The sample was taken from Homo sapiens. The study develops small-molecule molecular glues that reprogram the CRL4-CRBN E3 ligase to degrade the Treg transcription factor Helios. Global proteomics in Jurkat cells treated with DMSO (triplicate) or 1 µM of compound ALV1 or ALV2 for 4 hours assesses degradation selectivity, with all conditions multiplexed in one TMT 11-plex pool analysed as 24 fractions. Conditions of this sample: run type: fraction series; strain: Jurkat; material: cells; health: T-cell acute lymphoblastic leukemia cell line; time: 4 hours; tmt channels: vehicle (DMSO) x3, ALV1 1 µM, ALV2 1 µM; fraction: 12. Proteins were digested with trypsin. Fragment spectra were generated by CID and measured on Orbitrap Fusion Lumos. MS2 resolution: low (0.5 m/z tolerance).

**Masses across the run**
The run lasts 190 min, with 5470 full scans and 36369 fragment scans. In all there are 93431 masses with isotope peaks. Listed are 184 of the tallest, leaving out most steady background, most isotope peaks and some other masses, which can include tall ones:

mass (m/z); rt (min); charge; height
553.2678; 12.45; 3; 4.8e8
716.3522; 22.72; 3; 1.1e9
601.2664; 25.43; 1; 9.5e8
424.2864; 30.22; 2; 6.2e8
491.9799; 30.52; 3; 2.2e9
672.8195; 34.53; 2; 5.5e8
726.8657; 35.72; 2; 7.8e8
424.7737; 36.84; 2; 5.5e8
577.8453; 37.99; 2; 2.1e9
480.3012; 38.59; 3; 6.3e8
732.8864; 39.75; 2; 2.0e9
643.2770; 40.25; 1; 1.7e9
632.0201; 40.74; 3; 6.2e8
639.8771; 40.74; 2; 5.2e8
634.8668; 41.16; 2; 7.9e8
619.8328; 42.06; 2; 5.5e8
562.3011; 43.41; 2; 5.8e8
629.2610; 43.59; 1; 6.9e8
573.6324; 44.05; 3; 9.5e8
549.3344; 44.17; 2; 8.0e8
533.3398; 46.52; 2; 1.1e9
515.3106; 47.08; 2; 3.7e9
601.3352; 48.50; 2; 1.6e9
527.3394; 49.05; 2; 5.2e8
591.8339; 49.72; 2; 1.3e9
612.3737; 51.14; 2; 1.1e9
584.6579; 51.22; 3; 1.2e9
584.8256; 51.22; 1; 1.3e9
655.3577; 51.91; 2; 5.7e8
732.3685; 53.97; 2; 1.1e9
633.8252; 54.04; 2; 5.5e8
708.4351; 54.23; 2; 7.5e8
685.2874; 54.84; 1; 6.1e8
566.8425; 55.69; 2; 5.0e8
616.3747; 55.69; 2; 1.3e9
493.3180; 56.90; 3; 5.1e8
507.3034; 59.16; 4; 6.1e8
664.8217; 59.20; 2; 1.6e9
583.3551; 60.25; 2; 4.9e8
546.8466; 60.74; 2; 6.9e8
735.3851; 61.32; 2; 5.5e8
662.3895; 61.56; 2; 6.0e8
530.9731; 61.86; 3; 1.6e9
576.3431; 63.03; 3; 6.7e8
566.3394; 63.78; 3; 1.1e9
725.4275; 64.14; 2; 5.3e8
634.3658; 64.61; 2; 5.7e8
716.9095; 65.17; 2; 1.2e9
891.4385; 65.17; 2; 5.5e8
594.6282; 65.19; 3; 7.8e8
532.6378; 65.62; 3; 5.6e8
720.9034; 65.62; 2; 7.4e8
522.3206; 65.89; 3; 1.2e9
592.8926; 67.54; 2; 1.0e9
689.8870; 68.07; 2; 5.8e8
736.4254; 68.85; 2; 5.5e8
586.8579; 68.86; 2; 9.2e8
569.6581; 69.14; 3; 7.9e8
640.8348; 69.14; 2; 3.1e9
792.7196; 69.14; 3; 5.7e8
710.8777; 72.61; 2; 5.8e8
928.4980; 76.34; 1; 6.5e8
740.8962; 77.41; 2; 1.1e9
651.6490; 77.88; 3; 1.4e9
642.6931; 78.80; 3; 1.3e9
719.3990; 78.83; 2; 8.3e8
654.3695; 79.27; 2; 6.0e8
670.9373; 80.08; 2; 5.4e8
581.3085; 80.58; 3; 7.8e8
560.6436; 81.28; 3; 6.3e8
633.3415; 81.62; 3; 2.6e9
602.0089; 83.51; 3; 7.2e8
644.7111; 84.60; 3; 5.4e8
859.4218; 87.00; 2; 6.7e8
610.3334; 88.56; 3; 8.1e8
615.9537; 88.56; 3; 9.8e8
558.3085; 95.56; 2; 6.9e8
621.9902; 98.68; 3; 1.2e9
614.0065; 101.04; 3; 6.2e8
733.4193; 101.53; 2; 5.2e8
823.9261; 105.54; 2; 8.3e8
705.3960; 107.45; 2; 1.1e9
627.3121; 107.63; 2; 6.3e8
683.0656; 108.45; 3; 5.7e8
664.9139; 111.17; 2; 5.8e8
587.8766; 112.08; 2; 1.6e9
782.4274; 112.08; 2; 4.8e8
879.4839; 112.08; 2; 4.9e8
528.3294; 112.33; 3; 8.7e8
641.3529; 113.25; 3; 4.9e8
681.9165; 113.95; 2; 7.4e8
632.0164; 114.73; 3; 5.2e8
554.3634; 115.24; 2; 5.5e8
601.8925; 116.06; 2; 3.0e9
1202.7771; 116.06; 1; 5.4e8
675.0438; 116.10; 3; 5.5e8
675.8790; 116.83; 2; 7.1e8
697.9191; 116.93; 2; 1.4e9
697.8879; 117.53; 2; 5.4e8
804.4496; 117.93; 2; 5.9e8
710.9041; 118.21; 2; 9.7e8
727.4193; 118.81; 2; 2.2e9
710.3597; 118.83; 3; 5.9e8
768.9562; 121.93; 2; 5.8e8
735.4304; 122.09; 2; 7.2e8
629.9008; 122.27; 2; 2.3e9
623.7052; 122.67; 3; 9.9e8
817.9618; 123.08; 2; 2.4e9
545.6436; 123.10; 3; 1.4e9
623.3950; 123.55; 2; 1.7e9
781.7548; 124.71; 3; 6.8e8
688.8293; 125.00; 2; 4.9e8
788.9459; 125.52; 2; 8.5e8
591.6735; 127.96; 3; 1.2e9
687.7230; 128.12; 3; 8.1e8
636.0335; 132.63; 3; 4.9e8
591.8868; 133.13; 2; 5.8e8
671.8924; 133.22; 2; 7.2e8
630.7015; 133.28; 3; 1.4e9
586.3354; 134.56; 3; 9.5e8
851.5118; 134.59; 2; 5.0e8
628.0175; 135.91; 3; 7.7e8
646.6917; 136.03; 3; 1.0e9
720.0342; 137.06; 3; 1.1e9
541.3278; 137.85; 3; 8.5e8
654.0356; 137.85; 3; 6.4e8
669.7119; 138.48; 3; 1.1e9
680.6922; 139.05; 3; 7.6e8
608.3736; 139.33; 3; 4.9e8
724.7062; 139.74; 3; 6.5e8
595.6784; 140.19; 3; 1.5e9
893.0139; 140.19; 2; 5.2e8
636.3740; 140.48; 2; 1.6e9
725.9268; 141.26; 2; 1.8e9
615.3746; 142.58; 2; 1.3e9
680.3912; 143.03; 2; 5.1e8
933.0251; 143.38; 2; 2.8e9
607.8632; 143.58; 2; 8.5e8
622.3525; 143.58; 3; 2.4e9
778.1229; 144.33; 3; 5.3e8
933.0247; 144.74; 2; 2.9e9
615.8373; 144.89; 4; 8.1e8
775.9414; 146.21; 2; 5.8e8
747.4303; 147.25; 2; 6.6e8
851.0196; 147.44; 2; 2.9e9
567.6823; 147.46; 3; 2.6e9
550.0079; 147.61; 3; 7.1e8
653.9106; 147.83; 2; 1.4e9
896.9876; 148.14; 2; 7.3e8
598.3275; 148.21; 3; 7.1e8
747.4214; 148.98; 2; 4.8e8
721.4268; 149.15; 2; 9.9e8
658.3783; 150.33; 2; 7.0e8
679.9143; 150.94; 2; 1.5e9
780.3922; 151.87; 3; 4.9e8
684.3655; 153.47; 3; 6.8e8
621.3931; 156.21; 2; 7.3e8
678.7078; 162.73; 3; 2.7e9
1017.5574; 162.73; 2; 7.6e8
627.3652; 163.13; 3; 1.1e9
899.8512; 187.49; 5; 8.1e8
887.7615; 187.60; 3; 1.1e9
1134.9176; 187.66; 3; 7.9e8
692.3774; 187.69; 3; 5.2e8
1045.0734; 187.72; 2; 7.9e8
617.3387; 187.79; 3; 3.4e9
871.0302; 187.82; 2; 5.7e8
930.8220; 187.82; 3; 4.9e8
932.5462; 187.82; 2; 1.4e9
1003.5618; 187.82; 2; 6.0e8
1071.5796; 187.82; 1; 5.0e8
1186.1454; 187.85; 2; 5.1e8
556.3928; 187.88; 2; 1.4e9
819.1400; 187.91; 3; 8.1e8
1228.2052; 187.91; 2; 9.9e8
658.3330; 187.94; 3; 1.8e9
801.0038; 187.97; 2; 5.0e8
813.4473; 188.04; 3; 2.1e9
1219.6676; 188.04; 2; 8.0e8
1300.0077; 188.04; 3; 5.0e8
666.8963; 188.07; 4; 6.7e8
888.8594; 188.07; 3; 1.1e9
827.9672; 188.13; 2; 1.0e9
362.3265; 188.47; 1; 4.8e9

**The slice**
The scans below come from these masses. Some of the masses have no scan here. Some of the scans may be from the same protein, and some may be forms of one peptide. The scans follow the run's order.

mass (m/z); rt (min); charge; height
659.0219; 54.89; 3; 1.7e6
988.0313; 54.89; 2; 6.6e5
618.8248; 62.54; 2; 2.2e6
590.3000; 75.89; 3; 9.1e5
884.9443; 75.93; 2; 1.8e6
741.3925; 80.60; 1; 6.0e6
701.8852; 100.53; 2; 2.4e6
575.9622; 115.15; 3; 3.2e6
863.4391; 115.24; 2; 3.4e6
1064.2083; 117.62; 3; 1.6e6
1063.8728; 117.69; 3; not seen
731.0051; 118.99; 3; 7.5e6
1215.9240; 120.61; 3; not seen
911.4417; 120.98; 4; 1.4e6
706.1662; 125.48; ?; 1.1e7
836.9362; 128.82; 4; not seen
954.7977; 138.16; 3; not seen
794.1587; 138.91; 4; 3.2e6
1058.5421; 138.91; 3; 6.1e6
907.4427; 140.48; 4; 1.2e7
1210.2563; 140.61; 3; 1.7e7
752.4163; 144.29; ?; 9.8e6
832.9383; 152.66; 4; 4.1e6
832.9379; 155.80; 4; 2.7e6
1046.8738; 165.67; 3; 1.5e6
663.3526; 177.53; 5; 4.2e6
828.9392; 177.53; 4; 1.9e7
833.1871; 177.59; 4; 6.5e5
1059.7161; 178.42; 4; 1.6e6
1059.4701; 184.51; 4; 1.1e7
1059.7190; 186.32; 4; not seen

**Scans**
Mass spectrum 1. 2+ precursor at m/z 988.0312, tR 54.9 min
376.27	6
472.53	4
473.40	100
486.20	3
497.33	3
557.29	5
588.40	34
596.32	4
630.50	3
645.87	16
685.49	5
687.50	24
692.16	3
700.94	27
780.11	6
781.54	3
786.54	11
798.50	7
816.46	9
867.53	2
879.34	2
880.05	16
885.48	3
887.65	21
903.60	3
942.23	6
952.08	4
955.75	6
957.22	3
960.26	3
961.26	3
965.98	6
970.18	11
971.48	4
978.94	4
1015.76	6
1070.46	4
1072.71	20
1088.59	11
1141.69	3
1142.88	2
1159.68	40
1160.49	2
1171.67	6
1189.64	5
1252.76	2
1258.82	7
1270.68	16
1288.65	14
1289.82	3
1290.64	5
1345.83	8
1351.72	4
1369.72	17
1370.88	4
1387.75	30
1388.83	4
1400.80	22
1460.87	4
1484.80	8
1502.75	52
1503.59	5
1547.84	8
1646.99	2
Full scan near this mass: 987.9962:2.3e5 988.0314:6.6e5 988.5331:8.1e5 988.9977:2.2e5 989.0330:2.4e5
Possible peptides:
  LSQVSDSVSGQTVVDPK[TMT6plex]: firm, 99%
Fragment assignments: 473.40 is y2+ | 1502.75 is b15+ | 1159.68 is y9+ | 588.40 is y3+ | 1387.75 is b14+ | 687.50 is y4+ | 887.65 is y6+ | 1072.71 is y8+ | 1369.72 is b14-H2O+ | 1270.68 is b13-H2O+ | 1288.65 is b13+ | 786.54 is y5+ | 1088.59 is b11+ | 816.46 is b8+ | 1484.80 is b15-H2O+ | 1547.84 is y13+ | 1345.83 is y11+ | 798.50 is b8-H2O+ | 1258.82 is y10+ | 1015.76 is y7+ | 1171.67 is b12-H2O+ | 376.27 is y1+ | 1189.64 is b12+ | 1503.59 is b15+ M+1 | 1460.87 is y12+ | 1388.83 is b14+ M+1 | 1141.69 is y9-H2O+ | 903.60 is b9+ | 885.48 is b9-H2O+ | 1289.82 is b13+ M+1 | 497.33 is b5-H2O+ | 1142.88 is y9-H2O+ M+1 | 1160.49 is y9+ M+1 | 1646.99 is y14+

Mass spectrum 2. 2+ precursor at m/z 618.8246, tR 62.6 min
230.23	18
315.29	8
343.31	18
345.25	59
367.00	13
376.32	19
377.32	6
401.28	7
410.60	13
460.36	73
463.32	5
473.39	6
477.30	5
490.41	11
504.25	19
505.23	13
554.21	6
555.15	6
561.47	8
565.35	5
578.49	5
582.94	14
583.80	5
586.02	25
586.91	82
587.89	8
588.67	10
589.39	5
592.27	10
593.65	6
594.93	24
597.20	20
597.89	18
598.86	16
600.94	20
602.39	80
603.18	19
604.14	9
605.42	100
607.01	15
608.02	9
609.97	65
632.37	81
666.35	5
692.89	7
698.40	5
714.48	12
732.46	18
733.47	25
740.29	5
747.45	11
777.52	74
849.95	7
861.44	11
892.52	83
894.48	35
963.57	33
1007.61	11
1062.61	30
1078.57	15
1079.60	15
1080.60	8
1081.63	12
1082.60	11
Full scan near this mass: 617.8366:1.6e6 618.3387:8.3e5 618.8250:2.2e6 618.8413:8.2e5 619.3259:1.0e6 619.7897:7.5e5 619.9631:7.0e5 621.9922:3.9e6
Possible peptides:
  [TMT6plex]-IFDGDDAVR: firm, 99%
Fragment assignments: 605.42 is b3+ | 892.52 is b6+ | 632.37 is y6+ | 777.52 is b5+ | 460.36 is y4+ | 609.97 is precursor-H2O++ | 345.25 is y3+ | 894.48 is y8+ | 963.57 is b7+ | 1062.61 is b8+ | 343.31 is b1+ | 490.41 is b2+ | 747.45 is y7+ | 315.29 is a1+ | 473.39 is b2-NH3+

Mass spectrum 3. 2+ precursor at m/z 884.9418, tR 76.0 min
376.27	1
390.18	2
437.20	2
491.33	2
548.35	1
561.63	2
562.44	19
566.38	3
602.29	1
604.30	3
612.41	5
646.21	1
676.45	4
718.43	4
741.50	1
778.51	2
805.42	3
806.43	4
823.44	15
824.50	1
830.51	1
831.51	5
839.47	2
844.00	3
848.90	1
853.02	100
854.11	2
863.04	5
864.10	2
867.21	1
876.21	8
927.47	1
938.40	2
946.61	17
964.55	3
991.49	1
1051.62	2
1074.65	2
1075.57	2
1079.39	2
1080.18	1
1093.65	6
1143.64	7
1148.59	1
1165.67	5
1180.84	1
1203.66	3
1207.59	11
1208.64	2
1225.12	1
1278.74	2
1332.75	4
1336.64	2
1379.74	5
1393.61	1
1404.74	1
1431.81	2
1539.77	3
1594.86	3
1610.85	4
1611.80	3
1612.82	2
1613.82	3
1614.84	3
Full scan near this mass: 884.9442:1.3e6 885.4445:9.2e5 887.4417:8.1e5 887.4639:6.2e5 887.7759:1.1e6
Possible peptides:
  [TMT6plex]-C[Carbamidomethyl]TINLDQEEVYR: firm, 99%
Fragment assignments: 946.61 is b6+ | 823.44 is y6+ | 876.21 is precursor-H2O++ | 1165.67 is y9+ | 1379.74 is y11+ | 831.51 is b5+ | 718.43 is b4+ | 1332.75 is b9+ | 806.43 is y6-NH3+ | 1594.86 is b11+ | 805.42 is y6-H2O+ | 1203.66 is b8+ | 566.38 is y4+ | 604.30 is b3+ | 491.33 is b2+ | 1278.74 is y10+ | 1431.81 is b10+ | 390.18 is b1+ | 1074.65 is b7+ | 1075.57 is b7+ M+1 | 824.50 is y6+ M+1

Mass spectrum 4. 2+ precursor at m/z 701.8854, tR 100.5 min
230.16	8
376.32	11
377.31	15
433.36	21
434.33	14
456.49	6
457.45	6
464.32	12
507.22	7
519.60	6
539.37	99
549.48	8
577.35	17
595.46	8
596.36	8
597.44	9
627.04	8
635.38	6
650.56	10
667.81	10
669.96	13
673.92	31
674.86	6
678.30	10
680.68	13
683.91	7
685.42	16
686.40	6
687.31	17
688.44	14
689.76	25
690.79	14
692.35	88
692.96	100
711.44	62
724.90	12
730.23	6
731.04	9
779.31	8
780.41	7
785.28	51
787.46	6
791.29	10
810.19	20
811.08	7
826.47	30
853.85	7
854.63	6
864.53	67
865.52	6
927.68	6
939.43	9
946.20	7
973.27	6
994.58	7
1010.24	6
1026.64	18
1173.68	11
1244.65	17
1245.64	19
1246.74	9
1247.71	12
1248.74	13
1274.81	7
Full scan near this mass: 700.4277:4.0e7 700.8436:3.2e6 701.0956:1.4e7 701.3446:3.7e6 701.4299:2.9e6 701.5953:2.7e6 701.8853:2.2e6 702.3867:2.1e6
Possible peptides:
  [TMT6plex]-FSLN[Deamidated]GDYK[TMT6plex]: firm, 99%
Fragment assignments: 692.96 is precursor-H2O++ | 539.37 is y2+ | 692.35 is b4+ | 864.53 is b6+ | 711.44 is y4+ | 826.47 is y5+ | 1026.64 is y7+ | 577.35 is b3+ | 377.31 is b1+ | 464.32 is b2+ | 376.32 is y1+ | 939.43 is y6+ | 549.48 is a3+ | 865.52 is b6+ M+1

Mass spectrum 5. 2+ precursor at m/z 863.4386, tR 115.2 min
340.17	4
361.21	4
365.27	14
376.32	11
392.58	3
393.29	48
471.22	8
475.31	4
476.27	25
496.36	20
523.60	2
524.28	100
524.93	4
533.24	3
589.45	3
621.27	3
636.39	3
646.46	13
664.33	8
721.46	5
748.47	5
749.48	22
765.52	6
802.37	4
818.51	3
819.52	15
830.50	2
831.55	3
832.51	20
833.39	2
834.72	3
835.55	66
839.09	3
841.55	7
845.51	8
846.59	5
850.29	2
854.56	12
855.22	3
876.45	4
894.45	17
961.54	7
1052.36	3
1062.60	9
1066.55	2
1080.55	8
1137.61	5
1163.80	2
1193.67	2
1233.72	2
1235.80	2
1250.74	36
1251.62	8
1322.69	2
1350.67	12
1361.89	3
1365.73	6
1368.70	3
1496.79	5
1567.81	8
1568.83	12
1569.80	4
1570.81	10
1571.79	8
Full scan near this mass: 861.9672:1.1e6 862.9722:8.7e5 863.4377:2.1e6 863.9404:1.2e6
Possible peptides:
  [TMT6plex]-MDGMTEWGNVK[TMT6plex]: firm, 99%
Fragment assignments: 1250.74 is y9+ | 476.27 is b2+ | 832.51 is y5+ | 894.45 is b6+ | 646.46 is y4+ | 1350.67 is b10+ | 854.56 is precursor-H2O++ | 376.32 is y1+ | 1062.60 is y7+ | 664.33 is b4+ | 1251.62 is b9+ | 1080.55 is b7+ | 961.54 is y6+ | 1365.73 is y10+ | 765.52 is b5+ | 1137.61 is b8+ | 475.31 is y2+ | 361.21 is b1+ | 876.45 is b6-H2O+ | 589.45 is y3+ | 533.24 is b3+ | 636.39 is a4+ | 833.39 is y5+ M+1 | 1193.67 is y8+ | 1322.69 is a10+

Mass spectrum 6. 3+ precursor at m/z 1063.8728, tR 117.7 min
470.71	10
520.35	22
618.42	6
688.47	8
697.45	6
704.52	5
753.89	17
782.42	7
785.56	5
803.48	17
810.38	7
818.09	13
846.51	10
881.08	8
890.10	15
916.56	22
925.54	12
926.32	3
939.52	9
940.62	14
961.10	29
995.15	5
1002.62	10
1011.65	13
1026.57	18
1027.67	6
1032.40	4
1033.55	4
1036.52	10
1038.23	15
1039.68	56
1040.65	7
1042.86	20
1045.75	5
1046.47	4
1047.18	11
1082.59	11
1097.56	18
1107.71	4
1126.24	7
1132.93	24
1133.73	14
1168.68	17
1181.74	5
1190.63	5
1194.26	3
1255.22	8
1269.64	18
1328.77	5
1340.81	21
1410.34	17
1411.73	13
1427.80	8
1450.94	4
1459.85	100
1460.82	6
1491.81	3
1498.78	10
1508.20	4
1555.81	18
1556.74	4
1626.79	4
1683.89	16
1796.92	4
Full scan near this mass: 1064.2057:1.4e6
Possible peptides:
  [TMT6plex]-AASASSVHVPVSALGAGSAATAASEEM[Oxidation]YVPR: firm, 99%
Fragment assignments: 1459.85 is b29++ | 1039.68 is b9+ | 961.10 is b20++ | 916.56 is b19-H2O++ | 520.35 is b9++ | 1340.81 is y12+ | 1026.57 is y8+ | 1097.56 is y9+ | 1269.64 is y11+ | 1555.81 is y15+ | 803.48 is b7+ | 1168.68 is y10+ | 753.89 is b14++ | 1683.89 is y17+ | 890.10 is b18++ or y18-H2O++ | 1038.23 is b22-H2O++ | 940.62 is b8+ | 818.09 is b16++ | 1411.73 is y13+ | 1011.65 is b21++ or a9+ | 925.54 is b19++ or y19-H2O++ | 1047.18 is b22++ | 1082.59 is b23++ | 470.71 is b8++ or y7++ | 1498.78 is y14+ | 846.51 is b17++ | 1002.62 is b21-H2O++ | 939.52 is y7+ | 1255.22 is b26++ | 881.08 is b18-H2O++ | 810.38 is y6+ | 782.42 is b15++ | 1040.65 is b9+ M+1 | 618.42 is b11++ | 704.52 is b6+ | 785.56 is b7-H2O+ | 1328.77 is b27++ | 1190.63 is b25++ | 1181.74 is b25-H2O++ | 1450.94 is b29-H2O++ | 1796.92 is y18+ | 1556.74 is y15+ M+1 | 1508.20 is b30++ | 1626.79 is y16+ | 1194.26 is y24++

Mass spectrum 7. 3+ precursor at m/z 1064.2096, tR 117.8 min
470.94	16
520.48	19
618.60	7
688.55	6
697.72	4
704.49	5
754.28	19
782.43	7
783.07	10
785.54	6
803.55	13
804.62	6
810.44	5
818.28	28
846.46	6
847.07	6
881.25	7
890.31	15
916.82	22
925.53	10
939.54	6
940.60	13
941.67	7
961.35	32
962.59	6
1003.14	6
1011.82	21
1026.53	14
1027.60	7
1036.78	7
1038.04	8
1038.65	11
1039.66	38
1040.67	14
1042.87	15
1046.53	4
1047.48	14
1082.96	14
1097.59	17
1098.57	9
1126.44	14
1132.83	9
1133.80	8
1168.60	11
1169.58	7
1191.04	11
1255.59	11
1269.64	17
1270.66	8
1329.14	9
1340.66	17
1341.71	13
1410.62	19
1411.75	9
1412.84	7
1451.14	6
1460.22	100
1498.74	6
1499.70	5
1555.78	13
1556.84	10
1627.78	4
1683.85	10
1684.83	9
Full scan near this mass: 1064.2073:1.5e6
Possible peptides:
  [TMT6plex]-AASASSVHVPVSALGAGSAATAASEEM[Oxidation]YVPR picked at isotope +1: firm, 99%
Fragment assignments: 1460.22 is b29++ | 1039.66 is b9+ | 961.35 is b20++ | 818.28 is b16++ | 916.82 is b19-H2O++ | 1011.82 is b21++ | 520.48 is b9++ | 1410.62 is b28++ | 754.28 is b14++ | 1269.64 is y11+ | 1340.66 is y12+ | 1097.59 is y9+ | 470.94 is b8++ | 1082.96 is b23++ | 1126.44 is b24++ | 1047.48 is b22++ | 1026.53 is y8+ | 1040.67 is b9+ M+1 | 1555.78 is y15+ | 803.55 is b7+ | 940.60 is b8+ | 1341.71 is y12+ M+1 | 1191.04 is b25++ | 1255.59 is b26++ | 1168.60 is y10+ | 1683.85 is y17+ | 1556.84 is y15+ M+1 | 925.53 is b19++ or y19-H2O++ | 1411.75 is y13+ | 1684.83 is y17+ M+1 | 1329.14 is b27++ | 1098.57 is y9+ M+1 | 1270.66 is y11+ M+1 | 1038.04 is b22-H2O++ | 941.67 is b8+ M+1 | 1412.84 is y13+ M+1 | 782.43 is b15++ | 1169.58 is y10+ M+1 | 618.60 is b11++ | 881.25 is b18-H2O++ | 939.54 is y7+ | 804.62 is b7+ M+1 | 785.54 is b7-H2O+ | 846.46 is b17++ | 1498.74 is y14+ | 704.49 is b6+ | 1499.70 is y14+ M+1 | 810.44 is y6+

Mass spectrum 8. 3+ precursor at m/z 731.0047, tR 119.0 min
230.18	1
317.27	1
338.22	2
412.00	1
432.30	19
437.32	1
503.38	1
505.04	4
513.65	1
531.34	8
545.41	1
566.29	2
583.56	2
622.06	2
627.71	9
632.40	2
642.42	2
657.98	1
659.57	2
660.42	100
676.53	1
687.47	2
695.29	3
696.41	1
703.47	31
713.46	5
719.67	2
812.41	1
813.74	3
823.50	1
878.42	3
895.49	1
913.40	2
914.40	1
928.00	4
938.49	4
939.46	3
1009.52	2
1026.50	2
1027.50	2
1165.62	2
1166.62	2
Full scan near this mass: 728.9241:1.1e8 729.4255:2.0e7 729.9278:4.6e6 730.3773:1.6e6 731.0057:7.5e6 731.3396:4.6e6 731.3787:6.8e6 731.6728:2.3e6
Relative to scan 3, the neutral mass is about 422.12 Da heavier. The peaks in common include scan 3's y9+. Moved by the same mass: that scan's b1+ to 812.41 (b4+ here), b2+ to 913.40 (b5+ here), b3+ to 1026.50 (b6+ here).
Possible peptides:
  [TMT6plex]-DC[Carbamidomethyl]FC[Carbamidomethyl]TINLDQEEVYR: good, 90%
Fragment assignments: 627.71 is b8++ | 938.49 is y7+ | 695.29 is y5+ | 939.46 is y7+ M+1 | 338.22 is y2+ | 1026.50 is b6+ | 1165.62 is y9+ | 913.40 is b5+ | 914.40 is b5+ M+1 | 812.41 is b4+ | 696.41 is y5+ M+1

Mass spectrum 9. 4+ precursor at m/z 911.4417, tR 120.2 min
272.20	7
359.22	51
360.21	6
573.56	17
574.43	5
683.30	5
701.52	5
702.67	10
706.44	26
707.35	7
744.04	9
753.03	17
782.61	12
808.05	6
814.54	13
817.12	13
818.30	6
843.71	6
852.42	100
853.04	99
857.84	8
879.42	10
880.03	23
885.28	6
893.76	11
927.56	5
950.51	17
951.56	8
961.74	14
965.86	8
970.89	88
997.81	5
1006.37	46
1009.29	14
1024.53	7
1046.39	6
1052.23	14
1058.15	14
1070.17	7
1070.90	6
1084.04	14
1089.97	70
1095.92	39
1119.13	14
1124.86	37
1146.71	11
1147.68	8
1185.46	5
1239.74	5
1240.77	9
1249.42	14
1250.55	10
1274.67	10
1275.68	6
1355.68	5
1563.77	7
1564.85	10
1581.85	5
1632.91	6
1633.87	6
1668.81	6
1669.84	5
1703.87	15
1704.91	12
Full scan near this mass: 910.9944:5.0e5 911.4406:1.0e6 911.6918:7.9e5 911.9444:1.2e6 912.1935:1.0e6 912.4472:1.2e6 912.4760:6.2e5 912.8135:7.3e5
Possible peptides:
  [TMT6plex]-EPSYPM[Oxidation]PVQETQAPESPGENSEQALQTLSPR: good, 90%
Fragment assignments: 852.42 is b13++ | 970.89 is y18++ | 359.22 is y3+ or b1+ | 1006.37 is y19++ | 706.44 is b4+ | 753.03 is b11++ | 950.51 is b6+ | 1703.87 is b13+ | 1249.42 is y23++ | 961.74 is y18-H2O++ | 1009.29 is b16++ | 817.12 is b12++ | 814.54 is y7+ | 1704.91 is b13+ M+1 | 1146.71 is b8+ | 702.67 is b10++ | 1274.67 is b9+ | 857.84 is y16++ | 951.56 is b6+ M+1 | 1147.68 is b8+ M+1 | 707.35 is b4+ M+1 | 1070.17 is y20++ | 272.20 is y2+ | 1632.91 is b12+ | 1275.68 is b9+ M+1 | 1633.87 is b12+ M+1 | 701.52 is y6+ | 1185.46 is y22++

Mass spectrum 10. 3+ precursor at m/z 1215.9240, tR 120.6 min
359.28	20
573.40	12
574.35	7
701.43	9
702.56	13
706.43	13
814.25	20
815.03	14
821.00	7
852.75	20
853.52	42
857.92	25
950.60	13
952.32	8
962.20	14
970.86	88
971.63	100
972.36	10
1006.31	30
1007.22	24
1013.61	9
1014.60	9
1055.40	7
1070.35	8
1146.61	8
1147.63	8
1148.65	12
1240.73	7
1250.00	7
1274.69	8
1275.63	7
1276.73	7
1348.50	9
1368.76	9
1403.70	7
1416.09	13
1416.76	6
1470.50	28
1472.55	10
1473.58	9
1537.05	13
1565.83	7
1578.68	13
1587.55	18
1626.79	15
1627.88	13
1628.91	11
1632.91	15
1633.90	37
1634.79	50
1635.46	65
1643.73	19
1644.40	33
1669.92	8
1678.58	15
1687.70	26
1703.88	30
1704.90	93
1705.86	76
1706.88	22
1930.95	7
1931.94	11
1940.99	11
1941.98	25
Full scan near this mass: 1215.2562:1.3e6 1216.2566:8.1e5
Possible peptides:
  [TMT6plex]-EPSYPM[Oxidation]PVQETQAPESPGENSEQALQTLSPR picked at isotope +3: tentative, 45%
  [TMT6plex]-EPSYPM[Oxidation]PVQETQAPESPGEN[Deamidated]SEQALQTLSPR picked at isotope +2: tentative, 40%
  [TMT6plex]-EPSYPM[Oxidation]PVQETQAPESPGENSEQ[Deamidated]ALQTLSPR picked at isotope +2: speculative, 5%
The extra dalton could be deamidation or an isotope peak.
Fragment assignments (first sequence): 970.86 is y18++ | 1633.90 is b28-H2O++ or y30-H2O++ | 1006.31 is y19++ | 1703.88 is b13+ | 857.92 is y16++ | 814.25 is y15++ | 359.28 is y3+ or b1+ | 1632.91 is b12+ | 1626.79 is y15+ | 950.60 is b6+ | 706.43 is b4+ | 702.56 is b10++ | 1627.88 is y15+ M+1 | 573.40 is y5+ | 1013.61 is y9+ | 701.43 is y6+ | 1274.69 is b9+ | 1070.35 is y20++ | 1146.61 is b8+ | 1275.63 is b9+ M+1 | 1403.70 is b10+

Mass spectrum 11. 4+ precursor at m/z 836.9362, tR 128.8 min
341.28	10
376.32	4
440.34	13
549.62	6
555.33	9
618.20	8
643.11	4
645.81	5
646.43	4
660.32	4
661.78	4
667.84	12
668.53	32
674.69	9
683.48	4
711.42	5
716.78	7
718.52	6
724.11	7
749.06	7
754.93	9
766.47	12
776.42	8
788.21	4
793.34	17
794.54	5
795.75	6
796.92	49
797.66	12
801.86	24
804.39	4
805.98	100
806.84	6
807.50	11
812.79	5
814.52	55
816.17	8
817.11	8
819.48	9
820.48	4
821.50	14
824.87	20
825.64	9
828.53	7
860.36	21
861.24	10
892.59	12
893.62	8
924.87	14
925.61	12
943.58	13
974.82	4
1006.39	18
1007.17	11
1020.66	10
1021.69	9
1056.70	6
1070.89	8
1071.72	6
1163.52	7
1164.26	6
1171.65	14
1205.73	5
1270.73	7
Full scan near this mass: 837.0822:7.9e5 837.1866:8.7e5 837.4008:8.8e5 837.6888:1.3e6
Possible peptides:
  [TMT6plex]-LATMM[Oxidation]VQGQEYEAGGSVIHPLNLHM[Oxidation]K[TMT6plex]: fair, 70%
  [TMT6plex]-LATM[Oxidation]MVQGQEYEAGGSVIHPLNLHM[Oxidation]K[TMT6plex]: speculative, 25%
These differ only in where the modification sits.
Fragment assignments (first sequence): 860.36 is y14++ | 824.87 is y13++ | 1006.39 is y16++ | 793.34 is b5+ | 924.87 is y15++ | 892.59 is b6+ | 1020.66 is b7+ | 674.69 is y9++ | 893.62 is b6+ M+1 | 1070.89 is y17++ | 724.11 is y10++ | 549.62 is y7++ | 1205.73 is b9+ | 660.32 is y3+ | 376.32 is y1+ | 646.43 is b4+

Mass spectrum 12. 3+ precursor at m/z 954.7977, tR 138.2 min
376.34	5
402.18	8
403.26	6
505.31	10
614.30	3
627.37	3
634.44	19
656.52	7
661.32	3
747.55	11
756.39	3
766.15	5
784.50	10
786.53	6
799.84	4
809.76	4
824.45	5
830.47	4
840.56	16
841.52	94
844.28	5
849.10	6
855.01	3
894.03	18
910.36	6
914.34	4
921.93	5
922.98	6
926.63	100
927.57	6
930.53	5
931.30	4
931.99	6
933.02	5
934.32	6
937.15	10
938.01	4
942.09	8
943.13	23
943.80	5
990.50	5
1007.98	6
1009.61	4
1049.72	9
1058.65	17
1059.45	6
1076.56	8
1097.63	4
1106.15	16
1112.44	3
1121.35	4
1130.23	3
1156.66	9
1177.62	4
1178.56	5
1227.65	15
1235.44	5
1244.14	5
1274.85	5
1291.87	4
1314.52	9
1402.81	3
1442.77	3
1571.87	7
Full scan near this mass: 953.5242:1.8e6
Possible peptides:
  [TMT6plex]-MGWGYQGFASQENTNNTIEEK[TMT6plex]: firm, 99%
Fragment assignments: 634.44 is y3+ | 894.03 is b14++ | 1058.65 is b17++ or y7-H2O+ | 1106.15 is b18-H2O++ | 1227.65 is b9+ | 747.55 is y4+ | 505.31 is y2+ | 1156.66 is b8+ | 1314.52 is b10+ | 1049.72 is b17-H2O++ | 1076.56 is y7+ | 1571.87 is b12+ | 786.53 is b12++ | 1007.98 is b16++ | 1244.14 is b20++ | 376.34 is y1+ | 824.45 is b5+ | 1009.61 is b7+ | 1177.62 is y8+ | 1291.87 is y9+ | 830.47 is y5-H2O+ | 1130.23 is y18++ | 661.32 is b4+ | 1442.77 is b11+ | 1402.81 is y10-H2O+

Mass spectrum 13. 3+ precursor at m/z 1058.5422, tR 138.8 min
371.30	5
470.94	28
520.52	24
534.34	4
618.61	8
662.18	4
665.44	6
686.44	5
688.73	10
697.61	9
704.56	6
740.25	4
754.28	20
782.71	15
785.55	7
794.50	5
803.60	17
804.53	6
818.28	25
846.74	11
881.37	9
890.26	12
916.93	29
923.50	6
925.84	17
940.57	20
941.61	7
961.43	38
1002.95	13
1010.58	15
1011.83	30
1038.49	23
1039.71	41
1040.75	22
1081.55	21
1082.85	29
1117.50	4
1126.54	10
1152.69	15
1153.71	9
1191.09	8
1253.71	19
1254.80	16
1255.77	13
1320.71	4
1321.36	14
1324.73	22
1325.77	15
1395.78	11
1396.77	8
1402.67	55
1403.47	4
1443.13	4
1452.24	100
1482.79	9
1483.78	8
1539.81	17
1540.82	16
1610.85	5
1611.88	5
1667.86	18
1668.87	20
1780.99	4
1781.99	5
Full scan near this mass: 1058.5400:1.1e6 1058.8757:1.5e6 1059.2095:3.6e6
Relative to scan 6, this peptide measures about 15.99 Da lighter. The peaks in common include that scan's b9+, b9++, b14++, b15++, b16++, b17++, b20++ and b23++. Shifted by that mass, divided by the ion's charge: scan 6's b27++ to 1320.71, y6+ to 794.50, y7+ to 923.50, y8+ to 1010.58, y9+ to 1081.55.
Possible peptides:
  [TMT6plex]-AASASSVHVPVSALGAGSAATAASEEMYVPR: firm, 99%
Fragment assignments: 1402.67 is b28++ | 1039.71 is b9+ | 961.43 is b20++ | 1011.83 is b21++ | 1082.85 is b23++ | 470.94 is b8++ | 818.28 is b16++ | 520.52 is b9++ | 1324.73 is y12+ | 1040.75 is b9+ M+1 | 1081.55 is y9+ | 1668.87 is y17+ M+1 | 940.57 is b8+ | 754.28 is b14++ | 1253.71 is y11+ | 1667.86 is y17+ | 1539.81 is y15+ | 803.60 is b7+ | 925.84 is b19++ | 1254.80 is y11+ M+1 | 1540.82 is y15+ M+1 | 1010.58 is y8+ | 1325.77 is y12+ M+1 | 782.71 is b15++ | 1152.69 is y10+ | 890.26 is b18++ | 846.74 is b17++ | 1395.78 is y13+ | 1126.54 is b24++ | 881.37 is b18-H2O++ | 1153.71 is y10+ M+1 | 697.61 is b13++ | 1482.79 is y14+ | 1396.77 is y13+ M+1 | 1483.78 is y14+ M+1 | 785.55 is b7-H2O+ | 941.61 is b8+ M+1 | 923.50 is y7+ | 704.56 is b6+ | 665.44 is y5+ | 804.53 is b7+ M+1 | 1610.85 is y16+ | 794.50 is y6+ | 686.44 is b6-H2O+ | 1781.99 is y18+ M+1 | 1611.88 is y16+ M+1 | 371.30 is y3+ | 1780.99 is y18+ | 1320.71 is b27++ | 534.34 is y4+ | 662.18 is b12++

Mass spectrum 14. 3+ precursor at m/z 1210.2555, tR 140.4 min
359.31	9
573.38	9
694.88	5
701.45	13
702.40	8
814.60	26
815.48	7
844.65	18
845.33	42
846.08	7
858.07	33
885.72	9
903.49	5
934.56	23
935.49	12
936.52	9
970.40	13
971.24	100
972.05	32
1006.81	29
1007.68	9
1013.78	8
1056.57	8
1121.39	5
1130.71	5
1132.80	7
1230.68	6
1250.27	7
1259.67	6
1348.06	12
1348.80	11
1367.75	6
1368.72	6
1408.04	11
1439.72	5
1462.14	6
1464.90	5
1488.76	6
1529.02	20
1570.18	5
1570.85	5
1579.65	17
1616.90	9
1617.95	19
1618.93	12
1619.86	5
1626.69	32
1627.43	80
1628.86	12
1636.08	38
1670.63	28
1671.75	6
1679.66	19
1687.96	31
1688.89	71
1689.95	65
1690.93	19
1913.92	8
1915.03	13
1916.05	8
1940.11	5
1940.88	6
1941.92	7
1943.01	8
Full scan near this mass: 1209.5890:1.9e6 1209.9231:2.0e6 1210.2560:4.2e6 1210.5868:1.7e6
Possible peptides:
  [TMT6plex]-EPSYPMPVQETQAPESPGEN[Deamidated]SEQALQTLSPR picked at isotope +1: tentative, 40%
  [TMT6plex]-EPSYPMPVQETQAPESPGENSEQALQTLSPR picked at isotope +2: speculative, 25%
  [TMT6plex]-EPSYPMPVQETQAPESPGENSEQ[Deamidated]ALQTLSPR picked at isotope +1: speculative, 10%
The extra dalton could be deamidation or an isotope peak.
Fragment assignments (first sequence): 971.24 is y18++ | 858.07 is y16++ | 1626.69 is b28-H2O++ or y30-H2O++ | 1687.96 is b13+ | 1006.81 is y19++ | 814.60 is y7+ | 934.56 is b6+ | 844.65 is b13++ | 701.45 is y6+ | 1348.06 is y25++ | 935.49 is b6+ M+1 | 1408.04 is b24++ | 573.38 is y5+ | 359.31 is y3+ or b1+ | 1616.90 is b12+ | 885.72 is y8+ | 1013.78 is y9+ | 1913.92 is b15+ | 702.40 is y6+ M+1 | 815.48 is y7+ M+1 | 1488.76 is b11+ | 1230.68 is a9+ | 1121.39 is y21++ | 1130.71 is b8+

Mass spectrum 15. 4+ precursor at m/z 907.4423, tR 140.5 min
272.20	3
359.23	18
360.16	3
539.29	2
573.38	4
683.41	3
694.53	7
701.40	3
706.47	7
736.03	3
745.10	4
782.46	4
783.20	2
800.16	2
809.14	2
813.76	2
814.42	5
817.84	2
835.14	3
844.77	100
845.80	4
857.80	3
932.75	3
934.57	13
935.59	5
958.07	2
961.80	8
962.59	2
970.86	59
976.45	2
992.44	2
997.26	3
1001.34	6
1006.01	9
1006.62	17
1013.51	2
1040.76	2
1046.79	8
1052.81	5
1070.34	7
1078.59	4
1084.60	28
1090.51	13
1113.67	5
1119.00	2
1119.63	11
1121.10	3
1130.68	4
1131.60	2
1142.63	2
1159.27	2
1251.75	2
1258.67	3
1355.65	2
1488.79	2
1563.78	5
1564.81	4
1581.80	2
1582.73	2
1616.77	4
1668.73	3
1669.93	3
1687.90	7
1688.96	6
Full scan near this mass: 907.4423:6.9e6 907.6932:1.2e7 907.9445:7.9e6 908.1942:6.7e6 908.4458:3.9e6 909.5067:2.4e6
Against scan 9, this peptide measures about 16.00 Da lighter. The peaks in common include that scan's b4+, y2+, y6+, y18++, y19++ and y20++. Shifted by that mass: that scan's b6+ to 934.57, b8+ to 1130.68, b9+ to 1258.67, b12+ to 1616.77, b13+ to 1687.90.
Possible peptides:
  [TMT6plex]-EPSYPMPVQETQAPESPGENSEQALQTLSPR: firm, 99%
Fragment assignments: 844.77 is b13++ | 970.86 is y18++ | 359.23 is y3+ | 934.57 is b6+ | 1006.01 is y19++ | 1070.34 is y20++ | 706.47 is b4+ | 1687.90 is b13+ | 1688.96 is b13+ M+1 | 935.59 is b6+ M+1 | 1130.68 is b8+ | 573.38 is y5+ | 1616.77 is b12+ | 1258.67 is b9+ | 360.16 is y3+ M+1 | 272.20 is y2+ | 701.40 is y6+ | 683.41 is y6-H2O+ | 1040.76 is b17-H2O++ | 1488.79 is b11+ | 1131.60 is b8+ M+1

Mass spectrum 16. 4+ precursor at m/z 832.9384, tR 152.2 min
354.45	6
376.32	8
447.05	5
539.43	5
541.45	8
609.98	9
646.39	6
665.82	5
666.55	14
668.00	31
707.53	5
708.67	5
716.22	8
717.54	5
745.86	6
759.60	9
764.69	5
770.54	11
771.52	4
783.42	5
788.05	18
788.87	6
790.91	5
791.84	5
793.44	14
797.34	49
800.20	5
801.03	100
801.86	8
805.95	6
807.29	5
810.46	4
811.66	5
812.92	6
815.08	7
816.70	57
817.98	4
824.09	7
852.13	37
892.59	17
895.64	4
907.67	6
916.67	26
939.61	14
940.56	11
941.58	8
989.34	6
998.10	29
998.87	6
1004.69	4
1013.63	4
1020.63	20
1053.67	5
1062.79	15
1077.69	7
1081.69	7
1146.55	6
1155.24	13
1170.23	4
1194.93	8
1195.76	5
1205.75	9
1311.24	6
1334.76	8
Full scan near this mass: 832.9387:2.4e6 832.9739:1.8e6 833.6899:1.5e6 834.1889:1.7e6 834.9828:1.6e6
Possible peptides:
  [TMT6plex]-LATMM[Oxidation]VQGQEYEAGGSVIHPLNLHMK[TMT6plex]: fair, 75%
  [TMT6plex]-LATM[Oxidation]MVQGQEYEAGGSVIHPLNLHMK[TMT6plex]: speculative, 25%
These differ only in where the modification sits.
Fragment assignments (first sequence): 816.70 is y13++ | 852.13 is y14++ | 668.00 is b10++ | 998.10 is y16++ | 916.67 is y15++ | 1020.63 is b7+ | 788.05 is y12++ | 892.59 is b6+ | 1062.79 is y17++ | 666.55 is y9++ | 793.44 is b5+ | 1155.24 is y19++ | 770.54 is y19+++ | 1205.75 is b9+ | 609.98 is y8++ | 759.60 is y11++ | 716.22 is y10++ | 376.32 is y1+ | 541.45 is y7++ | 1334.76 is b10+ | 1081.69 is y7+ | 1077.69 is b8+ | 646.39 is b4+ | 1053.67 is y17-H2O++

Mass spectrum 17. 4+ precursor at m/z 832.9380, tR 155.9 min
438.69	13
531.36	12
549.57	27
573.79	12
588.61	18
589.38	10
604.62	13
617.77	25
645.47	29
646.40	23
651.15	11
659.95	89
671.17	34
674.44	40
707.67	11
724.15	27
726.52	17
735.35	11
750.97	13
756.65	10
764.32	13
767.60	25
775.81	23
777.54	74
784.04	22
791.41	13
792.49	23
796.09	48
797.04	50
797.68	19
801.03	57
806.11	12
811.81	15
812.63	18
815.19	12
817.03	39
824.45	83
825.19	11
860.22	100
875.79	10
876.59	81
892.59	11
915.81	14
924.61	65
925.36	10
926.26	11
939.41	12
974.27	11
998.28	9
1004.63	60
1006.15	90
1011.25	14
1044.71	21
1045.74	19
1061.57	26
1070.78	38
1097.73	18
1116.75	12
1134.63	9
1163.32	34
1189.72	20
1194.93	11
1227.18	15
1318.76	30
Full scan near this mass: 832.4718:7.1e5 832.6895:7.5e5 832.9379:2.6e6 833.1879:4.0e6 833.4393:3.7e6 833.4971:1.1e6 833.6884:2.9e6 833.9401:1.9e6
Possible peptides:
  [TMT6plex]-LATMMVQGQEYEAGGSVIHPLNLHM[Oxidation]K[TMT6plex]: firm, 99%
Fragment assignments: 860.22 is y14++ | 1006.15 is y16++ | 824.45 is y13++ | 876.59 is b6+ | 777.54 is b5+ | 924.61 is y15++ | 1004.63 is b7+ | 796.09 is y12++ | 674.44 is y9++ | 1070.78 is y17++ | 1163.32 is y19++ | 671.17 is y16+++ | 1318.76 is b10+ | 549.57 is y7++ | 724.15 is y10++ | 1061.57 is b8+ | 767.60 is y11++ | 1189.72 is b9+ | 1097.73 is y7+ | 1227.18 is y20++ | 1116.75 is b19++ | 1134.63 is y18++

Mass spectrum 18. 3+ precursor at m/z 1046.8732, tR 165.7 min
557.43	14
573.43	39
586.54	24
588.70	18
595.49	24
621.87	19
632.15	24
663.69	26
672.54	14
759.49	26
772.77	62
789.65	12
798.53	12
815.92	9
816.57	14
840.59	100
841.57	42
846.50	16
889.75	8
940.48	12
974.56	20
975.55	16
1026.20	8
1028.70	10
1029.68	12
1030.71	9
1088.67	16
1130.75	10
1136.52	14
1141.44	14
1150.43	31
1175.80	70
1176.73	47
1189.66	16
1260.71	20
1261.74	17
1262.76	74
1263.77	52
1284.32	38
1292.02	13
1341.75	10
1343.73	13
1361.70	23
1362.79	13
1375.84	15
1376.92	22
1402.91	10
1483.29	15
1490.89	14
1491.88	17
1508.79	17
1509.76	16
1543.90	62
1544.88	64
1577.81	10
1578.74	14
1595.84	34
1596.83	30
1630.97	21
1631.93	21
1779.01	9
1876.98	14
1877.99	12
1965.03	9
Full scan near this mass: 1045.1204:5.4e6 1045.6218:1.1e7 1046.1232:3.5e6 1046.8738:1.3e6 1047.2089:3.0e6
Possible peptides:
  [TMT6plex]-EVDWSQNTATFSPAISPTHPGEGLVLR: firm, 99%
Fragment assignments: 840.59 is y8+ | 1262.76 is y12+ | 1175.80 is y11+ | 1544.88 is y15+ M+1 | 1543.90 is y15+ | 772.77 is y15++ | 1263.77 is y12+ M+1 | 1176.73 is y11+ M+1 | 841.57 is y8+ M+1 | 573.43 is b3+ | 1595.84 is b12+ | 1150.43 is b19++ | 1596.83 is b12+ M+1 | 759.49 is b4+ | 632.15 is y12++ | 595.49 is b8++ | 1361.70 is b10+ | 1376.92 is b24++ | 1630.97 is y16+ | 1631.93 is y16+ M+1 | 1260.71 is b9+ | 974.56 is b6+ | 588.70 is y11++ | 1261.74 is b9+ M+1 | 1508.79 is b11+ | 1189.66 is b8+ | 846.50 is b5+ | 1088.67 is b7+ | 1509.76 is b11+ M+1 | 1375.84 is y13+ | 1876.98 is b15+ | 1578.74 is b12-NH3+ | 557.43 is y5+ | 1362.79 is b10+ M+1 | 1343.73 is b10-H2O+ | 1292.02 is b22++ | 1877.99 is b15+ M+1 | 940.48 is y18++ | 1577.81 is b12-H2O+ | 815.92 is y16++ | 1026.20 is y20++ | 889.75 is y17++

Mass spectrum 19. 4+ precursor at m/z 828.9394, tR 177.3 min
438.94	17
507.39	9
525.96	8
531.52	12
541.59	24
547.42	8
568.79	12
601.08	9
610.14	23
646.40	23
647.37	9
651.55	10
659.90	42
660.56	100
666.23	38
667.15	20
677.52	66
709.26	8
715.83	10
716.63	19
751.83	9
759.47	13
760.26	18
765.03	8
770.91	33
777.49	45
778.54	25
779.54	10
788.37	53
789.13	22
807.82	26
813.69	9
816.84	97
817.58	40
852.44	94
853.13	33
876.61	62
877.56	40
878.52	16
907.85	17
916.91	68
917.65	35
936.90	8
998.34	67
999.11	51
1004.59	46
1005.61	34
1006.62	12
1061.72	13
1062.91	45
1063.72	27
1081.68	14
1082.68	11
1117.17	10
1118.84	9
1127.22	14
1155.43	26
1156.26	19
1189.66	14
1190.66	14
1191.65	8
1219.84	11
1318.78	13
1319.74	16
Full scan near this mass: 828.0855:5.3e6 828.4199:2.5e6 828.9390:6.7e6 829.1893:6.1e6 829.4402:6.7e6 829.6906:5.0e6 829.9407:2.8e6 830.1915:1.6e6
Relative to scan 17, the neutral mass is about 15.99 Da lighter. Shared peaks include scan 17's b5+, b6+, b7+, b8+, b9+ and b10+. Shifted by that mass, divided by the ion's charge: that scan's y7+ to 1081.68, y7++ to 541.59, y13++ to 816.84, y14++ to 852.44, y15++ to 916.91.
Possible peptides:
  [TMT6plex]-LATMMVQGQEYEAGGSVIHPLNLHMK[TMT6plex]: firm, 99%
Fragment assignments: 816.84 is y13++ | 852.44 is y14++ | 916.91 is y15++ | 998.34 is y16++ | 876.61 is b6+ | 1004.59 is b7+ | 1062.91 is y17++ | 777.49 is b5+ | 877.56 is b6+ M+1 | 1005.61 is b7+ M+1 | 1155.43 is y19++ | 778.54 is b5+ M+1 | 541.59 is y7++ | 610.14 is y8++ | 646.40 is b4+ | 1081.68 is y7+ | 1189.66 is b9+ | 1318.78 is b10+ | 759.47 is b5-H2O+ or y11++ | 1061.72 is b8+ | 1082.68 is y7+ M+1 | 647.37 is b4+ M+1 | 507.39 is y2+

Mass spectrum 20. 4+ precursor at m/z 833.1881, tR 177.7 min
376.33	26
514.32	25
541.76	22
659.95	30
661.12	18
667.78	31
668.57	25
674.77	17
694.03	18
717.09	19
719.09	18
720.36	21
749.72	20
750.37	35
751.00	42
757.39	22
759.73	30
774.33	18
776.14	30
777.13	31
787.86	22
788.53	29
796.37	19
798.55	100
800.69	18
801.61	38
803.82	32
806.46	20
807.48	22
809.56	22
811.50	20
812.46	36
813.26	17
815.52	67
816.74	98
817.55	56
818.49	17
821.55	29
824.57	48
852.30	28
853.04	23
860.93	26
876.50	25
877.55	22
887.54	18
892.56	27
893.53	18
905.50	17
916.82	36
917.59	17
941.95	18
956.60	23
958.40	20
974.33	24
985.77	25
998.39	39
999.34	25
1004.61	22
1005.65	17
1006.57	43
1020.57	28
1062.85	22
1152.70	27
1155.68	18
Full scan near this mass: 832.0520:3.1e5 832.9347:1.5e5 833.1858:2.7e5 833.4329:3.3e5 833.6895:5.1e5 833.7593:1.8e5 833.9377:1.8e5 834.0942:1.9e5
Possible peptides:
  [TMT6plex]-LATM[Oxidation]MVQGQEYEAGGSVIHPLNLHMK[TMT6plex] picked at isotope +1: tentative, 45%
  [TMT6plex]-LATMM[Oxidation]VQGQEYEAGGSVIHPLNLHMK[TMT6plex] picked at isotope +1: speculative, 35%
  [TMT6plex]-LATM[Oxidation]MVQGQEYEAGGSVIHPLN[Deamidated]LHMK[TMT6plex]: speculative, 15%
Fragment assignments (first sequence): 816.74 is y13++ | 998.39 is y16++ | 916.82 is y15++ | 759.73 is y11++ | 852.30 is y14++ | 1020.57 is b7+ | 892.56 is b6+ | 376.33 is y1+ | 1062.85 is y17++ | 757.39 is y4+ | 893.53 is b6+ M+1

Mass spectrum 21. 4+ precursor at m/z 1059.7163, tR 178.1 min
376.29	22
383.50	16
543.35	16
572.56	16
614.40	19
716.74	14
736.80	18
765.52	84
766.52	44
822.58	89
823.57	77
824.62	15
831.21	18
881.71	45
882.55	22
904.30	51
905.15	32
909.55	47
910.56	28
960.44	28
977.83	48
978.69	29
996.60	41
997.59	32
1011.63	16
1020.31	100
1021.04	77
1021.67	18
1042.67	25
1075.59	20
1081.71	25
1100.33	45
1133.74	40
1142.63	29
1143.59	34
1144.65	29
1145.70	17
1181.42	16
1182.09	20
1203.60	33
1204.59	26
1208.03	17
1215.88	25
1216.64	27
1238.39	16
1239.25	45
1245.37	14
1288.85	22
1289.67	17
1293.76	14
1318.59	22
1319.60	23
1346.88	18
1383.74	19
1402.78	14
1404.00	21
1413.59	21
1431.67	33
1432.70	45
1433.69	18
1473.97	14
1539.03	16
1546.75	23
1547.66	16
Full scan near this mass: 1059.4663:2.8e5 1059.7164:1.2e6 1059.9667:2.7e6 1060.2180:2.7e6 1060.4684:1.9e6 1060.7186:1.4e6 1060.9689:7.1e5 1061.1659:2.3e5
Possible peptides:
  [TMT6plex]-N[Deamidated]QAADDDDEDLNDTNYDEFNGYAGSLFSSGPYEK[TMT6plex]: speculative, 15%
  [TMT6plex]-NQAADDDDEDLN[Deamidated]DTNYDEFNGYAGSLFSSGPYEK[TMT6plex]: speculative, 10%
  [TMT6plex]-NQAADDDDEDLNDTNYDEFN[Deamidated]GYAGSLFSSGPYEK[TMT6plex]: speculative, 10%
  [TMT6plex]-NQ[Deamidated]AADDDDEDLNDTNYDEFNGYAGSLFSSGPYEK[TMT6plex]: speculative, 5%
These differ only in where the modification sits.
Fragment assignments (first sequence): 822.58 is y5+ | 765.52 is y4+ | 909.55 is y6+ | 1432.70 is b11+ | 766.52 is y4+ M+1 | 996.60 is y7+ | 1133.74 is b18-H2O++ | 1143.59 is y8+ | 997.59 is y7+ M+1 | 1142.63 is b18++ | 1144.65 is y8+ M+1 | 960.44 is b7+ | 910.56 is y6+ M+1 | 1319.60 is b10+ | 1546.75 is b12+ | 376.29 is y1+ | 1075.59 is b8+ | 1433.69 is b11+ M+1 | 1547.66 is b12+ M+1 | 572.56 is y8++ | 383.50 is y4++ | 1402.78 is y23++

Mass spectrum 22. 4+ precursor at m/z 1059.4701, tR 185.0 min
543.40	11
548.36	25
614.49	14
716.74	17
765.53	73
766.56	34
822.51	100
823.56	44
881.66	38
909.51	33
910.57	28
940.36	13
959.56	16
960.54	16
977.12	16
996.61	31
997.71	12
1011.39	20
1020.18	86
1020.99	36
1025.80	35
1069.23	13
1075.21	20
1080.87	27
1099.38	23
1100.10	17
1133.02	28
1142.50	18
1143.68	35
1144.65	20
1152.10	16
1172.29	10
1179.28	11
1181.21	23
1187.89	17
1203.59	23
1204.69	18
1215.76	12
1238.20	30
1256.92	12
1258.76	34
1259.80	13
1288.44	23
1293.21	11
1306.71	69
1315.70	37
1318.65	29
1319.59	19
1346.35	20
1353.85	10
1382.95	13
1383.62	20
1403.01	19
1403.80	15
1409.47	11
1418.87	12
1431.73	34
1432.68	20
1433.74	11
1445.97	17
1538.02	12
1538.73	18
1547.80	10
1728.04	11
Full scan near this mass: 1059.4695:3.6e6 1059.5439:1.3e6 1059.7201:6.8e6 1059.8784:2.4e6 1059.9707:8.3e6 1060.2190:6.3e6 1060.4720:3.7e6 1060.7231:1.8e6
Possible peptides:
  [TMT6plex]-NQAADDDDEDLNDTNYDEFNGYAGSLFSSGPYEK[TMT6plex]: good, 90%
Fragment assignments: 822.51 is y5+ | 1020.18 is b16++ | 765.53 is y4+ | 823.56 is y5+ M+1 | 881.66 is b14++ | 1143.68 is y8+ | 766.56 is y4+ M+1 | 1431.73 is b11+ | 909.51 is y6+ | 996.61 is y7+ | 1318.65 is b10+ | 1133.02 is b18-H2O++ | 1288.44 is y21++ | 1203.59 is b9+ | 1099.38 is y18++ | 1432.68 is b11+ M+1 | 1144.65 is y8+ M+1 | 1403.01 is y23++ | 1319.59 is b10+ M+1 | 1204.69 is b9+ M+1 | 959.56 is b7+ | 977.12 is y16++ | 614.49 is b4+ | 1382.95 is b22++ or y11-H2O+ | 997.71 is y7+ M+1 | 1215.76 is b19++ | 543.40 is b3+

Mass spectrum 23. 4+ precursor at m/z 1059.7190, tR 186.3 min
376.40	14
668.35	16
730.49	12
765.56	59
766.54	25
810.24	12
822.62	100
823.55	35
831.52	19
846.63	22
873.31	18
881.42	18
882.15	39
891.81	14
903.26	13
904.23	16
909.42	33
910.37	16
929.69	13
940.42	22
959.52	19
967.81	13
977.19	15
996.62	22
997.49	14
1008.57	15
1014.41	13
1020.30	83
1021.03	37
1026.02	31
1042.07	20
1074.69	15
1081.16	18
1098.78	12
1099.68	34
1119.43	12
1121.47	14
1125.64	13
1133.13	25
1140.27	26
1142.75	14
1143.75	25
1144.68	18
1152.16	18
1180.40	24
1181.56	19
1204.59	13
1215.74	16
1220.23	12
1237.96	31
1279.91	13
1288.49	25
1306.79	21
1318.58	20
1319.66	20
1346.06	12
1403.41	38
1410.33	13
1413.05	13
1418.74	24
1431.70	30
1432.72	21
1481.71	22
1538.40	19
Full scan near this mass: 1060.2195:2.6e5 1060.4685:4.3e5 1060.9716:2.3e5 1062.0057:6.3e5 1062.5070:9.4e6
Possible peptides:
  [TMT6plex]-NQAADDDDEDLNDTNYDEFNGYAGSLFSSGPYEK[TMT6plex] picked at isotope +1: tentative, 40%
  [TMT6plex]-NQAADDDDEDLNDTNYDEFN[Deamidated]GYAGSLFSSGPYEK[TMT6plex]: speculative, 20%
  [TMT6plex]-NQAADDDDEDLNDTN[Deamidated]YDEFNGYAGSLFSSGPYEK[TMT6plex]: speculative, 10%
  [TMT6plex]-NQAADDDDEDLN[Deamidated]DTNYDEFNGYAGSLFSSGPYEK[TMT6plex]: speculative, 5%
Fragment assignments (first sequence): 822.62 is y5+ | 1020.30 is b16++ | 765.56 is y4+ | 823.55 is y5+ M+1 | 909.42 is y6+ | 1237.96 is y20++ | 1431.70 is b11+ | 1133.13 is b18-H2O++ | 1288.49 is y21++ | 766.54 is y4+ M+1 | 1143.75 is y8+ | 996.62 is y7+ | 846.63 is y14++ | 1432.72 is b11+ M+1 | 1318.58 is b10+ | 1319.66 is b10+ M+1 | 959.52 is b7+ | 1144.68 is y8+ M+1 | 910.37 is y6+ M+1 | 668.35 is y3+ | 1215.74 is b19++ | 977.19 is y16++ | 1074.69 is b8+ | 997.49 is y7+ M+1 | 376.40 is y1+ | 1125.64 is y8-H2O+

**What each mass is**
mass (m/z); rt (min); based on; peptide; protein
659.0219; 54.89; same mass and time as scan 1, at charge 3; LSQVSDSVSGQTVVDPK[TMT6plex]; PRPF6
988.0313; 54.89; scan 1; LSQVSDSVSGQTVVDPK[TMT6plex]; PRPF6
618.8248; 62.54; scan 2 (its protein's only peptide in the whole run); [TMT6plex]-IFDGDDAVR; DGKQ (rests on one peptide)
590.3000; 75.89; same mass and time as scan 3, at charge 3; [TMT6plex]-C[Carbamidomethyl]TINLDQEEVYR; RASA2
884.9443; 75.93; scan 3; [TMT6plex]-C[Carbamidomethyl]TINLDQEEVYR; RASA2
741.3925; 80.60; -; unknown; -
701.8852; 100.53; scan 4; [TMT6plex]-FSLN[Deamidated]GDYK[TMT6plex]; TRIM56
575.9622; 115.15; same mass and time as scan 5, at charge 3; [TMT6plex]-MDGMTEWGNVK[TMT6plex]; PUS3
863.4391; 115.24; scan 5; [TMT6plex]-MDGMTEWGNVK[TMT6plex]; PUS3
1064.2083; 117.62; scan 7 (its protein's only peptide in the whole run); [TMT6plex]-AASASSVHVPVSALGAGSAATAASEEM[Oxidation]YVPR picked at isotope +1; POC5 (rests on one peptide)
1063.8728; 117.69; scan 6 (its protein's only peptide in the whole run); [TMT6plex]-AASASSVHVPVSALGAGSAATAASEEM[Oxidation]YVPR; POC5 (rests on one peptide)
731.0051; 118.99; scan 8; [TMT6plex]-DC[Carbamidomethyl]FC[Carbamidomethyl]TINLDQEEVYR; RASA2
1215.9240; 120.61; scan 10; [TMT6plex]-EPSYPM[Oxidation]PVQETQAPESPGENSEQALQTLSPR picked at isotope +3 (uncertain); MAVS
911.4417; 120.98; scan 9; [TMT6plex]-EPSYPM[Oxidation]PVQETQAPESPGENSEQALQTLSPR; MAVS
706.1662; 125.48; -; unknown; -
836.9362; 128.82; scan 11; [TMT6plex]-LATMM[Oxidation]VQGQEYEAGGSVIHPLNLHM[Oxidation]K[TMT6plex] (site uncertain); PCYOX1
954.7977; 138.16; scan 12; [TMT6plex]-MGWGYQGFASQENTNNTIEEK[TMT6plex]; PUS3
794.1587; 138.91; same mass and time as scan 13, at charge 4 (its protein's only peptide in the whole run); [TMT6plex]-AASASSVHVPVSALGAGSAATAASEEMYVPR; POC5 (rests on one peptide)
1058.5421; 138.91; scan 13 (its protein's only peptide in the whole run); [TMT6plex]-AASASSVHVPVSALGAGSAATAASEEMYVPR; POC5 (rests on one peptide)
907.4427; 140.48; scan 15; [TMT6plex]-EPSYPMPVQETQAPESPGENSEQALQTLSPR; MAVS
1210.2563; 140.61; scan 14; [TMT6plex]-EPSYPMPVQETQAPESPGEN[Deamidated]SEQALQTLSPR picked at isotope +1 (only a guess); MAVS, if the peptide is right
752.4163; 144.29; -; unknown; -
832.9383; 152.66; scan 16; [TMT6plex]-LATMM[Oxidation]VQGQEYEAGGSVIHPLNLHMK[TMT6plex] (site uncertain); PCYOX1
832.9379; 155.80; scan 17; [TMT6plex]-LATMMVQGQEYEAGGSVIHPLNLHM[Oxidation]K[TMT6plex]; PCYOX1
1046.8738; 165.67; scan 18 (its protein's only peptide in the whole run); [TMT6plex]-EVDWSQNTATFSPAISPTHPGEGLVLR; GNPNAT1 (rests on one peptide)
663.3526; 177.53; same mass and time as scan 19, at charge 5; [TMT6plex]-LATMMVQGQEYEAGGSVIHPLNLHMK[TMT6plex]; PCYOX1
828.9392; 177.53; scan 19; [TMT6plex]-LATMMVQGQEYEAGGSVIHPLNLHMK[TMT6plex]; PCYOX1
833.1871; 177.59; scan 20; [TMT6plex]-LATM[Oxidation]MVQGQEYEAGGSVIHPLNLHMK[TMT6plex] picked at isotope +1 (modification uncertain); PCYOX1
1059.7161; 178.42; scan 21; [TMT6plex]-N[Deamidated]QAADDDDEDLNDTNYDEFNGYAGSLFSSGPYEK[TMT6plex] (only a guess); PRPF6, if the peptide is right
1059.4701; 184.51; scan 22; [TMT6plex]-NQAADDDDEDLNDTNYDEFNGYAGSLFSSGPYEK[TMT6plex]; PRPF6
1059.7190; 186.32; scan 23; [TMT6plex]-NQAADDDDEDLNDTNYDEFNGYAGSLFSSGPYEK[TMT6plex] picked at isotope +1 (only a guess); PRPF6, if the peptide is right

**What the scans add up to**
- Scans 1 and 22: 2 peptides of Pre-mRNA-processing factor 6 (PRPF6, O94906). These scans cover residues 63-96 and 255-271 of its 941 residues. Scans 21 and 23 may belong here too.
- Scans 3 and 8: 2 peptides of Ras GTPase-activating protein 2 (RASA2, Q15283). These scans cover residues 61-75 of its 850 residues.
- Scans 5 and 12: 2 peptides of tRNA pseudouridine(38/39) synthase (PUS3, Q9BZE2). These scans cover residues 72-92 and 382-392 of its 481 residues.